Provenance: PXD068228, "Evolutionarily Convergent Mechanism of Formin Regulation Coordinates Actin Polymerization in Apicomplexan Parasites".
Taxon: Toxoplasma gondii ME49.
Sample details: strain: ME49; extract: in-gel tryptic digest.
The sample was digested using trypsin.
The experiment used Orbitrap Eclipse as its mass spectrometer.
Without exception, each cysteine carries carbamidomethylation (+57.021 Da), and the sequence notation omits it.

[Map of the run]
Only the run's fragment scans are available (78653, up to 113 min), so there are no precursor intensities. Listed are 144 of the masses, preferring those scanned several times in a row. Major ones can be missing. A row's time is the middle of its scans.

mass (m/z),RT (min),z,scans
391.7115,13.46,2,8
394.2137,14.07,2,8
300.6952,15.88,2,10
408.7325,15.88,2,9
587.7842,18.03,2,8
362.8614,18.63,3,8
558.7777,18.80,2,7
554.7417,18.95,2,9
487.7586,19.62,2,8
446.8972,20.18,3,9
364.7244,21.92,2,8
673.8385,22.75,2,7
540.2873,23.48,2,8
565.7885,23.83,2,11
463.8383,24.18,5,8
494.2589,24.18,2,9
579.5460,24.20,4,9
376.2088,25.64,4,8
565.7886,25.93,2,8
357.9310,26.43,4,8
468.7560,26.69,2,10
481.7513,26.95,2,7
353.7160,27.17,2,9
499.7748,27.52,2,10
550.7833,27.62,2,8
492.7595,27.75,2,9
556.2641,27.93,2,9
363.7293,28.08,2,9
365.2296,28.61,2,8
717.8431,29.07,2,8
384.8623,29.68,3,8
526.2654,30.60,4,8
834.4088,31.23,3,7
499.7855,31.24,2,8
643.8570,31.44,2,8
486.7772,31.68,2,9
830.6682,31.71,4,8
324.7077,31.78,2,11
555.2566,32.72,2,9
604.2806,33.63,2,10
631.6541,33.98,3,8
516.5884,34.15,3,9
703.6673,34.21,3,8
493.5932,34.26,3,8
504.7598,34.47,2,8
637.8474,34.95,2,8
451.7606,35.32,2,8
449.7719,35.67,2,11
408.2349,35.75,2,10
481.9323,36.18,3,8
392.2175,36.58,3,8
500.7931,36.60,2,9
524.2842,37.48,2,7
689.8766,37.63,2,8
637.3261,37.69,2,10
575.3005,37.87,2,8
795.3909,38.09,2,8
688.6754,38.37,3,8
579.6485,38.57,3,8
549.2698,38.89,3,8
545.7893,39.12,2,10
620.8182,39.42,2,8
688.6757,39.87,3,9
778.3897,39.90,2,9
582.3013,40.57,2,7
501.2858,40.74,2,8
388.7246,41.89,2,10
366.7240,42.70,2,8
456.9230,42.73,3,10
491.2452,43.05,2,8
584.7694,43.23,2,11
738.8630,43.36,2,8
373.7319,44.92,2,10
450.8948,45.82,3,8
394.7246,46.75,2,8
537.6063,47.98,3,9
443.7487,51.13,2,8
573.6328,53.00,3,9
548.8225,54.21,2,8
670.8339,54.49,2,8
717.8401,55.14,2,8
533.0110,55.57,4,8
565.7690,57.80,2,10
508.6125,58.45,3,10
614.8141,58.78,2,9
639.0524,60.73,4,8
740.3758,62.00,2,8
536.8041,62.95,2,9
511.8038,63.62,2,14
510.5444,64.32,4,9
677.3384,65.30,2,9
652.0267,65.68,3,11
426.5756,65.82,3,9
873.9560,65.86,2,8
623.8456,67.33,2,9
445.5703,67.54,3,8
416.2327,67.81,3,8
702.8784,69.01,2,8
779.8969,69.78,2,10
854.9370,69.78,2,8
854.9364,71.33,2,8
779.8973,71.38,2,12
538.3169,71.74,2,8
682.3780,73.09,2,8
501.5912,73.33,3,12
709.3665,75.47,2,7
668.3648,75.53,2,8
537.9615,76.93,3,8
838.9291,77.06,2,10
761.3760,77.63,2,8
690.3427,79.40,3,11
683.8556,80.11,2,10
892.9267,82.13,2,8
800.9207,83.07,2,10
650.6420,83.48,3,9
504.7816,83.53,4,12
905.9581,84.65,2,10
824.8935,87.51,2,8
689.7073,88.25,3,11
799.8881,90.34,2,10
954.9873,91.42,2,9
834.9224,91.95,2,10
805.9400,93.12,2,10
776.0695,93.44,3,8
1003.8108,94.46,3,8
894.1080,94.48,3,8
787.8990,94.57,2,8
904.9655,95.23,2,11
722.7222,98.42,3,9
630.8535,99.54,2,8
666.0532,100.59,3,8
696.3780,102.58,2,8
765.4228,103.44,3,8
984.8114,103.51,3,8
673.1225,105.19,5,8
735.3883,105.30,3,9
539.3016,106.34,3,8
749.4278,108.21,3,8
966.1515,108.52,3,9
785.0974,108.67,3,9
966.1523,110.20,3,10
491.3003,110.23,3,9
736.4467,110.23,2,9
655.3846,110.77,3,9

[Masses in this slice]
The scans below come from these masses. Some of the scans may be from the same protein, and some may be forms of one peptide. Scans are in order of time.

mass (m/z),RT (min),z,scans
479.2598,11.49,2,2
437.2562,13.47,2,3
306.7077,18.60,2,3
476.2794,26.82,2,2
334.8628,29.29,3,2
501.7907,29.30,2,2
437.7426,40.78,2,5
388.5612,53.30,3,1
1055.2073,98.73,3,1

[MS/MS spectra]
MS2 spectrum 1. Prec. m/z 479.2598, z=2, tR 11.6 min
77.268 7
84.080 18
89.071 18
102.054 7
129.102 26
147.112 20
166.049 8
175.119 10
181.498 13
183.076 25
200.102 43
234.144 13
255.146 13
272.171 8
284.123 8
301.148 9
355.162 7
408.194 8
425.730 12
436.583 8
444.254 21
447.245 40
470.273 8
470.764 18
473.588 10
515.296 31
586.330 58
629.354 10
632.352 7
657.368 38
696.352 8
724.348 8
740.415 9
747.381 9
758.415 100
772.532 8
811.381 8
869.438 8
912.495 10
Shortlist: {"GAATALGSGPR": 0.99}
Protein: Uncharacterized protein (TGME49_211150, S8F9B7)
Matched peaks: {"175.119": "y1", "200.102": "b3", "255.146": "y2-NH3", "272.171": "y2", "301.148": "b4", "586.330": "y6", "657.368": "y7", "758.415": "y8"}

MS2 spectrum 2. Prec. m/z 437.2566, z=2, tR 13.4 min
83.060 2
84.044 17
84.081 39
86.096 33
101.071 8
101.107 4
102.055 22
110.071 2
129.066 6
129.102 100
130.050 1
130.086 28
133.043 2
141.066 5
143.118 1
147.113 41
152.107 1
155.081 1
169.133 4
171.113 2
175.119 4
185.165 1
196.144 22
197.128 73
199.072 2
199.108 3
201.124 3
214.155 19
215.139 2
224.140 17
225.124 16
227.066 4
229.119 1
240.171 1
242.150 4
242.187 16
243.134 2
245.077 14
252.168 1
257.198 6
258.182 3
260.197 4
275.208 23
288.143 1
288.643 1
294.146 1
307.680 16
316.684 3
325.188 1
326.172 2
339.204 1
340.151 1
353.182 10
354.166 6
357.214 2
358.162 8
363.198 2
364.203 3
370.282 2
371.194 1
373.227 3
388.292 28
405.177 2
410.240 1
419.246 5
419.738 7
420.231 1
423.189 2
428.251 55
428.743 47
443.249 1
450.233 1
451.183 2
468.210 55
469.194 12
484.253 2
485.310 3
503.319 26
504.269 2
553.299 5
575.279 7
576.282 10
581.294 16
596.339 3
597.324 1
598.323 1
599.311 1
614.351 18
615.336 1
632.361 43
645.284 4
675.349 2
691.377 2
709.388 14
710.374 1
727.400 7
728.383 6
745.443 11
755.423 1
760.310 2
Shortlist: {"QLEDLKK": 0.99}
Protein: Ribosomal protein RPL35 (TGRH88_064080, A0A7J6JVM3)
Matched peaks: {"84.044": "Imm-E-H2O", "84.081": "Imm-K-NH3", "86.096": "Imm-L/I", "101.071": "a1", "101.107": "Imm-K", "102.055": "Imm-E", "129.102": "y1-H2O", "130.086": "y1-NH3", "147.113": "y1", "201.124": "DL-CO internal", "214.155": "a2", "215.139": "LE-CO internal", "224.140": "b2-H2O", "225.124": "b2-NH3", "227.066": "ED-H2O internal", "229.119": "DL internal", "242.150": "b2", "242.187": "LK internal", "243.134": "LE internal", "245.077": "ED internal", "257.198": "y2-H2O", "258.182": "y2-NH3", "275.208": "y2", "307.680": "y5-H2O(2+)", "316.684": "y5(2+)", "340.151": "LED-H2O internal", "353.182": "b3-H2O", "354.166": "b3-NH3", "357.214": "DLK internal", "358.162": "LED internal", "364.203": "b6(2+)", "370.282": "y3-H2O", "371.194": "b3", "373.227": "y6(2+)", "388.292": "y3", "428.251": "parent-H2O(2+)", "428.743": "parent-NH3(2+)", "468.210": "b4-H2O", "469.194": "b4-NH3", "485.310": "y4-H2O", "503.319": "y4", "581.294": "b5-H2O", "614.351": "y5-H2O", "615.336": "y5-NH3", "632.361": "y5", "709.388": "b6-H2O", "710.374": "b6-NH3", "727.400": "b6", "745.443": "y6"}

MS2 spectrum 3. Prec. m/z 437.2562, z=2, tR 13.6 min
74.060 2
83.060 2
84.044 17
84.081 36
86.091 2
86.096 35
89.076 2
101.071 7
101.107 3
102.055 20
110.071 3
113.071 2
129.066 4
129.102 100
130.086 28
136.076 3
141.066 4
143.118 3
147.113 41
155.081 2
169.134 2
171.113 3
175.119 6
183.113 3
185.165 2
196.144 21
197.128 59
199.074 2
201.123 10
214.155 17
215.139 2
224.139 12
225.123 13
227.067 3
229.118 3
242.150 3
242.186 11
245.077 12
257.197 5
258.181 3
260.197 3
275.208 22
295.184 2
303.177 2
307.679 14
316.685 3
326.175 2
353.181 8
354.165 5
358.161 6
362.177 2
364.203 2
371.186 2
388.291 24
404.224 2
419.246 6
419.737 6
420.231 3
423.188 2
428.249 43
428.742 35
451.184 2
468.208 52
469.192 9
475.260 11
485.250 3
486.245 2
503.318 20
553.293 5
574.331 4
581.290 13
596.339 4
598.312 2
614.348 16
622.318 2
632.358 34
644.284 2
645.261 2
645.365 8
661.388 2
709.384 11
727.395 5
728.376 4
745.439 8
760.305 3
The same precursor as scan 2 and at about the same time. The peaks in common include scan 2's b6(2+), y1, y2, y3, y4, y5, y5(2+) and y6.
Shortlist: {"QLEDLKK": 0.99}
Protein: Ribosomal protein RPL35 (TGRH88_064080, A0A7J6JVM3)
Matched peaks: {"84.044": "Imm-E-H2O", "84.081": "Imm-K-NH3", "86.096": "Imm-L/I", "101.071": "a1", "101.107": "Imm-K", "102.055": "Imm-E", "129.102": "y1-H2O", "130.086": "y1-NH3", "147.113": "y1", "201.123": "DL-CO internal", "214.155": "a2", "224.139": "b2-H2O", "225.123": "b2-NH3", "227.067": "ED-H2O internal", "229.118": "DL internal", "242.150": "b2", "242.186": "LK internal", "245.077": "ED internal", "257.197": "y2-H2O", "258.181": "y2-NH3", "275.208": "y2", "307.679": "y5-H2O(2+)", "316.685": "y5(2+)", "353.181": "b3-H2O", "354.165": "b3-NH3", "358.161": "LED internal", "364.203": "b6(2+)", "371.186": "b3", "388.291": "y3", "428.249": "parent-H2O(2+)", "428.742": "parent-NH3(2+)", "468.208": "b4-H2O", "469.192": "b4-NH3", "503.318": "y4", "581.290": "b5-H2O", "614.348": "y5-H2O", "632.358": "y5", "709.384": "b6-H2O", "727.395": "b6", "745.439": "y6"}

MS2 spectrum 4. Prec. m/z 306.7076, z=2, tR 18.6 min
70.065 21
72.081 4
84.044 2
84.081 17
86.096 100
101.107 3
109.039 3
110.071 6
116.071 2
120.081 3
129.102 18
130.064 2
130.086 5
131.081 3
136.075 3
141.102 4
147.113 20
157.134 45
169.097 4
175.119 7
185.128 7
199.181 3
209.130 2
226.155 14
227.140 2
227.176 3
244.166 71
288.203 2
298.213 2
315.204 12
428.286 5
Shortlist: unknown

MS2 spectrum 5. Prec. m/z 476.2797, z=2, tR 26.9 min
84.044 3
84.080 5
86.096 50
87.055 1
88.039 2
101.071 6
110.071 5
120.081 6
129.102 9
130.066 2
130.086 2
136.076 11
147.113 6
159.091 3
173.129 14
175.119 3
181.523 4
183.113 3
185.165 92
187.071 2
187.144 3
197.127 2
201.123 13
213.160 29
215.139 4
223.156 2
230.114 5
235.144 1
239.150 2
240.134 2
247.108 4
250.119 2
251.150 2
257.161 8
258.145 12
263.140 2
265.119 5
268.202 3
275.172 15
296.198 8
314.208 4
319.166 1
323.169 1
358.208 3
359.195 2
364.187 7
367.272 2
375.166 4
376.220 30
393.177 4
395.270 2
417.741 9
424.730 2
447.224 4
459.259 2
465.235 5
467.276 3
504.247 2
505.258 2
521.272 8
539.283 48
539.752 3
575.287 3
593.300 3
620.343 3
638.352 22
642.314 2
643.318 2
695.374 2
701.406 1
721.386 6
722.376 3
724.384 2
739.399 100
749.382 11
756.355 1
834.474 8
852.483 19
Shortlist: {"VLTVYTQK": 0.99}
Protein: Ribosomal protein RPL35 (TGRH88_064080, A0A7J6JVM3)
Matched peaks: {"84.044": "Imm-Q-NH3", "84.080": "Imm-K-NH3", "86.096": "Imm-L/I", "101.071": "Imm-Q", "129.102": "y1-H2O", "130.086": "y1-NH3", "136.076": "Imm-Y", "147.113": "y1", "173.129": "TV-CO internal", "183.113": "TV-H2O internal", "185.165": "a2", "187.144": "LT-CO internal", "197.127": "LT-H2O internal", "201.123": "TV internal", "213.160": "b2", "215.139": "LT internal", "230.114": "TQ internal", "235.144": "VY-CO internal", "247.108": "YT-H2O internal", "257.161": "y2-H2O", "258.145": "y2-NH3", "263.140": "VY internal", "265.119": "YT internal", "275.172": "y2", "296.198": "b3-H2O", "314.208": "b3", "358.208": "y3-H2O", "359.195": "y3-NH3", "364.187": "TVY internal", "375.166": "YTQ-H2O internal", "376.220": "y3", "393.177": "YTQ internal", "395.270": "b4-H2O", "417.741": "y7-H2O(2+)", "465.235": "TVYT internal", "467.276": "parent-H2O(2+)", "521.272": "y4-H2O", "539.283": "y4", "620.343": "y5-H2O", "638.352": "y5", "721.386": "y6-H2O", "722.376": "y6-NH3", "739.399": "y6", "834.474": "y7-H2O", "852.483": "y7"}

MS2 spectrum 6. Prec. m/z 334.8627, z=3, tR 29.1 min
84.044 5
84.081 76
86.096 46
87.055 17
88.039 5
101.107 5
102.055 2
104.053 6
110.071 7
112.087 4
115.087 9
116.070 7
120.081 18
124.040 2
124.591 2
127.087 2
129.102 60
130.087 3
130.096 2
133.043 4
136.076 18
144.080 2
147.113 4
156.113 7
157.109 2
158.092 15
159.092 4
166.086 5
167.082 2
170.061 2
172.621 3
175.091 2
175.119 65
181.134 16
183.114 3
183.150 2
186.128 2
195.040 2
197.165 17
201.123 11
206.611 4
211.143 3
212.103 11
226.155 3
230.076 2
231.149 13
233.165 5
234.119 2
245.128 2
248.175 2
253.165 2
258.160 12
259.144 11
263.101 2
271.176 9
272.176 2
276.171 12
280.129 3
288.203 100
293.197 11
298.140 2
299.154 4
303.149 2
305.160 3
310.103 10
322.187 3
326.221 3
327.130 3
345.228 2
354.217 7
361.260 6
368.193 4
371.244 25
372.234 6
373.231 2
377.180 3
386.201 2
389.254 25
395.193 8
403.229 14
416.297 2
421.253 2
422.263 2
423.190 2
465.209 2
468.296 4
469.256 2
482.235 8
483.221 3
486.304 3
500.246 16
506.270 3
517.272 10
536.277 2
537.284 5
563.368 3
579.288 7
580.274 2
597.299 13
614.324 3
Shortlist: {"KFIPNDLR": 0.99}
Protein: Ribosomal protein RPL35 (TGRH88_064080, A0A7J6JVM3)
Matched peaks: {"84.081": "Imm-K-NH3", "86.096": "Imm-L/I", "87.055": "Imm-N", "88.039": "Imm-D", "101.107": "a1", "112.087": "Imm-R-NH3", "120.081": "Imm-F", "157.109": "y1-H2O", "158.092": "y1-NH3", "175.119": "y1", "183.150": "IP-CO internal", "186.128": "b3-H2O(2+)", "211.143": "IP internal", "212.103": "PN internal", "230.076": "ND internal", "248.175": "a2", "258.160": "b2-H2O", "271.176": "y2-NH3", "276.171": "b2", "288.203": "y2", "299.154": "y5-NH3(2+)", "327.130": "PND internal", "361.260": "a3", "371.244": "b3-H2O", "386.201": "y3-NH3", "389.254": "b3", "403.229": "y3", "468.296": "b4-H2O", "486.304": "b4", "500.246": "y4-NH3", "517.272": "y4", "597.299": "y5-NH3", "614.324": "y5"}

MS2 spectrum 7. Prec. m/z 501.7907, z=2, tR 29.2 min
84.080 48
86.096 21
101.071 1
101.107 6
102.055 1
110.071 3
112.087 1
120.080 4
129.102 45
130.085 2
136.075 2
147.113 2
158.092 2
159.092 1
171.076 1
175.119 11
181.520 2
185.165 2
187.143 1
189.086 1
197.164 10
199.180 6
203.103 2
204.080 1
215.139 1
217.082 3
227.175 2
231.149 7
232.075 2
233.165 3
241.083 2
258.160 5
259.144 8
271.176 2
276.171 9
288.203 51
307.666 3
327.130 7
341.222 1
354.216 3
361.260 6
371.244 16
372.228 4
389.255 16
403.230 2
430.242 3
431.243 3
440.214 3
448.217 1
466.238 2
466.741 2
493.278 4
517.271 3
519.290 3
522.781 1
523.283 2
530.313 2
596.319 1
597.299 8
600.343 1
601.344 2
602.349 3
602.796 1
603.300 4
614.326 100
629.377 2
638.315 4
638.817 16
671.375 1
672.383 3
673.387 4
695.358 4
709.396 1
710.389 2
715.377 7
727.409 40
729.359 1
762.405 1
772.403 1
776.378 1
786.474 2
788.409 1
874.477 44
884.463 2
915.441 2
The same neutral mass as scan 6, at another charge and at about the same time. Shared peaks include that scan's b2, b3, y1, y2, y3, y4 and y5.
Shortlist: {"KFIPNDLR": 0.99}
Protein: Ribosomal protein RPL35 (TGRH88_064080, A0A7J6JVM3)
Matched peaks: {"84.080": "Imm-K-NH3", "86.096": "Imm-L/I", "101.107": "a1", "112.087": "Imm-R-NH3", "120.080": "Imm-F", "158.092": "y1-NH3", "175.119": "y1", "258.160": "b2-H2O", "271.176": "y2-NH3", "276.171": "b2", "288.203": "y2", "307.666": "y5(2+)", "327.130": "PND internal", "361.260": "a3", "371.244": "b3-H2O", "372.228": "b3-NH3", "389.255": "b3", "403.230": "y3", "440.214": "IPND internal", "493.278": "parent-NH3(2+)", "517.271": "y4", "596.319": "y5-H2O", "597.299": "y5-NH3", "614.326": "y5", "709.396": "y6-H2O", "710.389": "y6-NH3", "715.377": "b6", "727.409": "y6", "874.477": "y7"}

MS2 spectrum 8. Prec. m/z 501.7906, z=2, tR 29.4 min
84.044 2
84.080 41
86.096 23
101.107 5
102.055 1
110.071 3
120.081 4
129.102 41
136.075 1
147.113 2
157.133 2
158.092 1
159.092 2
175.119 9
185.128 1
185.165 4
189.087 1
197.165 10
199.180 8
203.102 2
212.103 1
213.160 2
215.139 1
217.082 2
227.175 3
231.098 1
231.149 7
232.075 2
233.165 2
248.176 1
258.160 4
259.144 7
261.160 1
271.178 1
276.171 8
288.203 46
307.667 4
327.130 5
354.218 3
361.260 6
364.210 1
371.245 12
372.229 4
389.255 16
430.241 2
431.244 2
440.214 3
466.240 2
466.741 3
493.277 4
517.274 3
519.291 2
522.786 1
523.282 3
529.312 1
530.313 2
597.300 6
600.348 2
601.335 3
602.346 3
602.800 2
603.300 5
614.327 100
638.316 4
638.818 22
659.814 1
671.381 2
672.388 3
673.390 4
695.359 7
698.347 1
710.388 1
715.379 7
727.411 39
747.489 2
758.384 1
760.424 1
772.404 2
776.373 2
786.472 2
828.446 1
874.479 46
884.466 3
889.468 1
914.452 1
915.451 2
The same precursor as scan 7 and at about the same time. The peaks in common include that scan's b6, y1, y2, y4, y5, y5(2+), y6 and y7.
Shortlist: {"KFIPNDLR": 0.99}
Protein: Ribosomal protein RPL35 (TGRH88_064080, A0A7J6JVM3)
Matched peaks: {"84.080": "Imm-K-NH3", "86.096": "Imm-L/I", "101.107": "a1", "120.081": "Imm-F", "158.092": "y1-NH3", "175.119": "y1", "212.103": "PN internal", "233.165": "FI-CO internal", "248.176": "a2", "258.160": "b2-H2O", "261.160": "FI internal", "271.178": "y2-NH3", "276.171": "b2", "288.203": "y2", "307.667": "y5(2+)", "327.130": "PND internal", "361.260": "a3", "364.210": "y6(2+)", "371.245": "b3-H2O", "372.229": "b3-NH3", "389.255": "b3", "440.214": "IPND internal", "493.277": "parent-NH3(2+)", "517.274": "y4", "597.300": "y5-NH3", "600.348": "b5", "614.327": "y5", "698.347": "b6-NH3", "710.388": "y6-NH3", "715.379": "b6", "727.411": "y6", "874.479": "y7"}

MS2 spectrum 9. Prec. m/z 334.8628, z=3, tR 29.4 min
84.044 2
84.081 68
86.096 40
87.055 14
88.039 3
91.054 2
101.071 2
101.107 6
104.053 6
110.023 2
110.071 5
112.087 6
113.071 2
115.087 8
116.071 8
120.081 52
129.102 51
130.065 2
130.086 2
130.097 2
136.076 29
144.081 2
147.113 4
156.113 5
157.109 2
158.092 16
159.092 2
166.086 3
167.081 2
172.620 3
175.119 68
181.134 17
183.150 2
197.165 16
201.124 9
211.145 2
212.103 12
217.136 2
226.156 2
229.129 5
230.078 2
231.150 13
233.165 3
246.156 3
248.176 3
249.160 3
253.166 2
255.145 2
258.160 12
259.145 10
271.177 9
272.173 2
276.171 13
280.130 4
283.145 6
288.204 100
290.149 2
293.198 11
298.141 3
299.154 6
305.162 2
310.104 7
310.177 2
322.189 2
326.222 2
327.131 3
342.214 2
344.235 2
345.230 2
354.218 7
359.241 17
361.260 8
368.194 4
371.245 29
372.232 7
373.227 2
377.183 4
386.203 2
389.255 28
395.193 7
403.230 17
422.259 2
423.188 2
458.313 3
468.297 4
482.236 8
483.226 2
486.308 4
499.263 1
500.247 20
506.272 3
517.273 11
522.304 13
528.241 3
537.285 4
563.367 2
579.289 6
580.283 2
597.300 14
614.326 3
The same neutral mass as scan 8, at another charge and at about the same time. The peaks in common include that scan's b2, b3, y1, y2, y4 and y5.
Shortlist: {"KFIPNDLR": 0.99}
Protein: Ribosomal protein RPL35 (TGRH88_064080, A0A7J6JVM3)
Matched peaks: {"84.081": "Imm-K-NH3", "86.096": "Imm-L/I", "87.055": "Imm-N", "88.039": "Imm-D", "101.107": "a1", "112.087": "Imm-R-NH3", "120.081": "Imm-F", "157.109": "y1-H2O", "158.092": "y1-NH3", "175.119": "y1", "183.150": "IP-CO internal", "211.145": "IP internal", "212.103": "PN internal", "230.078": "ND internal", "248.176": "a2", "258.160": "b2-H2O", "271.177": "y2-NH3", "276.171": "b2", "288.204": "y2", "299.154": "y5-NH3(2+)", "327.131": "PND internal", "361.260": "a3", "371.245": "b3-H2O", "372.232": "b3-NH3", "386.203": "y3-NH3", "389.255": "b3", "403.230": "y3", "458.313": "a4", "468.297": "b4-H2O", "486.308": "b4", "499.263": "y4-H2O", "500.247": "y4-NH3", "517.273": "y4", "597.300": "y5-NH3", "614.326": "y5"}

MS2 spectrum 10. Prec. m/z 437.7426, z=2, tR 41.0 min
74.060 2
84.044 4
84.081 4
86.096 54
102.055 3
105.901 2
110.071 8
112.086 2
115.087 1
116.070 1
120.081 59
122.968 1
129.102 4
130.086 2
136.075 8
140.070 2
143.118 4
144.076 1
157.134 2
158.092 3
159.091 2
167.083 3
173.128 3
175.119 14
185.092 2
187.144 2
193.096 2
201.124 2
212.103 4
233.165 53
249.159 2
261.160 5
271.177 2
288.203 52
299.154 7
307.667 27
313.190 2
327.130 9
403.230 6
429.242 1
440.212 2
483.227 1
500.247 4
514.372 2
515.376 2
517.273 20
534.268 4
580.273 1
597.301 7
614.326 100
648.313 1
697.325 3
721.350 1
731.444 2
Against scan 6, this peptide measures about 128.10 Da lighter. Recurring here: that scan's y1, y2, y3, y4 and y5. Moved by the same mass: scan 6's b3 to 261.160 (b2 here).
Shortlist: {"FIPNDLR": 0.99}
Protein: Ribosomal protein RPL35 (TGRH88_064080, A0A7J6JVM3)
Matched peaks: {"86.096": "Imm-L/I", "112.086": "Imm-R-NH3", "120.081": "Imm-F", "158.092": "y1-NH3", "175.119": "y1", "212.103": "PN internal", "233.165": "a2", "261.160": "b2", "271.177": "y2-NH3", "288.203": "y2", "299.154": "y5-NH3(2+)", "307.667": "y5(2+)", "327.130": "PND internal", "403.230": "y3", "440.212": "IPND internal", "500.247": "y4-NH3", "517.273": "y4", "597.301": "y5-NH3", "614.326": "y5"}

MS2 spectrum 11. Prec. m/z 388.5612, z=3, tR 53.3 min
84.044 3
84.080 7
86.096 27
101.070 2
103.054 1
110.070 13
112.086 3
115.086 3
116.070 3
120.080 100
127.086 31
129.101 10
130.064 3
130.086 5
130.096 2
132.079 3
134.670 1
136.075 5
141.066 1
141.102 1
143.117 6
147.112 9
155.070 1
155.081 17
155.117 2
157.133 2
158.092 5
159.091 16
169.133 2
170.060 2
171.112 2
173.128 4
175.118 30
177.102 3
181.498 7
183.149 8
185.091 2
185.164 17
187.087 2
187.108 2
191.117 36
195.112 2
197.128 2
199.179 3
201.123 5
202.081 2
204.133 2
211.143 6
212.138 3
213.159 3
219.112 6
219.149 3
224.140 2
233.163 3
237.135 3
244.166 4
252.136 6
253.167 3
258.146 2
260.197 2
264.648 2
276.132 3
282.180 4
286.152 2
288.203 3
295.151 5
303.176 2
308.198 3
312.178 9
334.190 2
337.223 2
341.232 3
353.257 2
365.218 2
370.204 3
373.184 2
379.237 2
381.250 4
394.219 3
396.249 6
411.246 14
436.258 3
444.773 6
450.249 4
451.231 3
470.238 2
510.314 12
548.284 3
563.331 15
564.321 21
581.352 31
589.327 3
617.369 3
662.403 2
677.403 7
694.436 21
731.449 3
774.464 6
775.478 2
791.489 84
Shortlist: {"AFGPPLAVVHR": 0.99}
Protein: Uncharacterized protein (TGME49_211150, S8F9B7)
Matched peaks: {"86.096": "Imm-L/I", "110.070": "Imm-H", "112.086": "Imm-R-NH3", "120.080": "Imm-F", "127.086": "GP-CO internal", "143.117": "AV-CO internal", "155.081": "GP internal", "158.092": "y1-NH3", "171.112": "AV internal", "175.118": "y1", "183.149": "PL-CO internal", "191.117": "a2", "195.112": "PP internal", "211.143": "PL internal", "219.112": "b2", "237.135": "VH internal", "276.132": "b3", "282.180": "PLA internal", "295.151": "y2-NH3", "308.198": "PPL internal", "312.178": "y2", "365.218": "GPPL internal", "373.184": "b4", "381.250": "PLAV internal", "394.219": "y3-NH3", "396.249": "y7(2+)", "411.246": "y3", "436.258": "y8-NH3(2+)", "444.773": "y8(2+)", "470.238": "b5", "510.314": "y4", "564.321": "y5-NH3", "581.352": "y5", "677.403": "y6-NH3", "694.436": "y6", "774.464": "y7-NH3", "791.489": "y7"}

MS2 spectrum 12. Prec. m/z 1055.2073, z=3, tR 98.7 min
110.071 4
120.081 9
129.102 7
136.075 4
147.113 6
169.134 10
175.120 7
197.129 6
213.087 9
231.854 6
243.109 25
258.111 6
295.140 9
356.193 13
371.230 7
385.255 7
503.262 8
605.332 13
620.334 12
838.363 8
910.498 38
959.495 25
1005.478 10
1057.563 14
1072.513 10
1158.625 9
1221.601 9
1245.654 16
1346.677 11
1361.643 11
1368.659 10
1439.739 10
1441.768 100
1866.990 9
Shortlist: {"ASVLAPSASPDAETPQSLPVSTFPVAEEIPR": 0.90}
Protein: Uncharacterized protein (TGME49_211150, S8F9B7)
Matched peaks: {"120.081": "Imm-F", "169.134": "PV-CO internal", "175.120": "y1", "197.129": "PV internal", "213.087": "PD internal", "371.230": "b4", "385.255": "y3", "910.498": "y8", "1057.563": "y9", "1158.625": "y10", "1245.654": "y11", "1441.768": "y13", "1866.990": "y17"}

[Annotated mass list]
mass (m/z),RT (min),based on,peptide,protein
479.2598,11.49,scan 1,GAATALGSGPR,Uncharacterized protein (S8F9B7)
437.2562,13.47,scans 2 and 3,QLEDLKK,Ribosomal protein RPL35 (A0A7J6JVM3)
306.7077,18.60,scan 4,unknown,-
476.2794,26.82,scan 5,VLTVYTQK,Ribosomal protein RPL35 (A0A7J6JVM3)
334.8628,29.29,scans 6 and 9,KFIPNDLR,Ribosomal protein RPL35 (A0A7J6JVM3)
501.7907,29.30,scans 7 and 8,KFIPNDLR,Ribosomal protein RPL35 (A0A7J6JVM3)
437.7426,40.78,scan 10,FIPNDLR,Ribosomal protein RPL35 (A0A7J6JVM3)
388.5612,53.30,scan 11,AFGPPLAVVHR,Uncharacterized protein (S8F9B7)
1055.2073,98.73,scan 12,ASVLAPSASPDAETPQSLPVSTFPVAEEIPR,Uncharacterized protein (S8F9B7)

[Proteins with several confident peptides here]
- Scans 1, 11 and 12: 3 peptides of Uncharacterized protein (TGME49_211150, S8F9B7). These scans cover residues 571-581, 1175-1185 and 1620-1650 of its 2517 residues.
- Scans 2, 3, 5, 6, 7, 8, 9 and 10: 4 peptides of Ribosomal protein RPL35 (TGRH88_064080, A0A7J6JVM3). These scans cover residues 75-81, 112-119 and 132-139 of its 178 residues.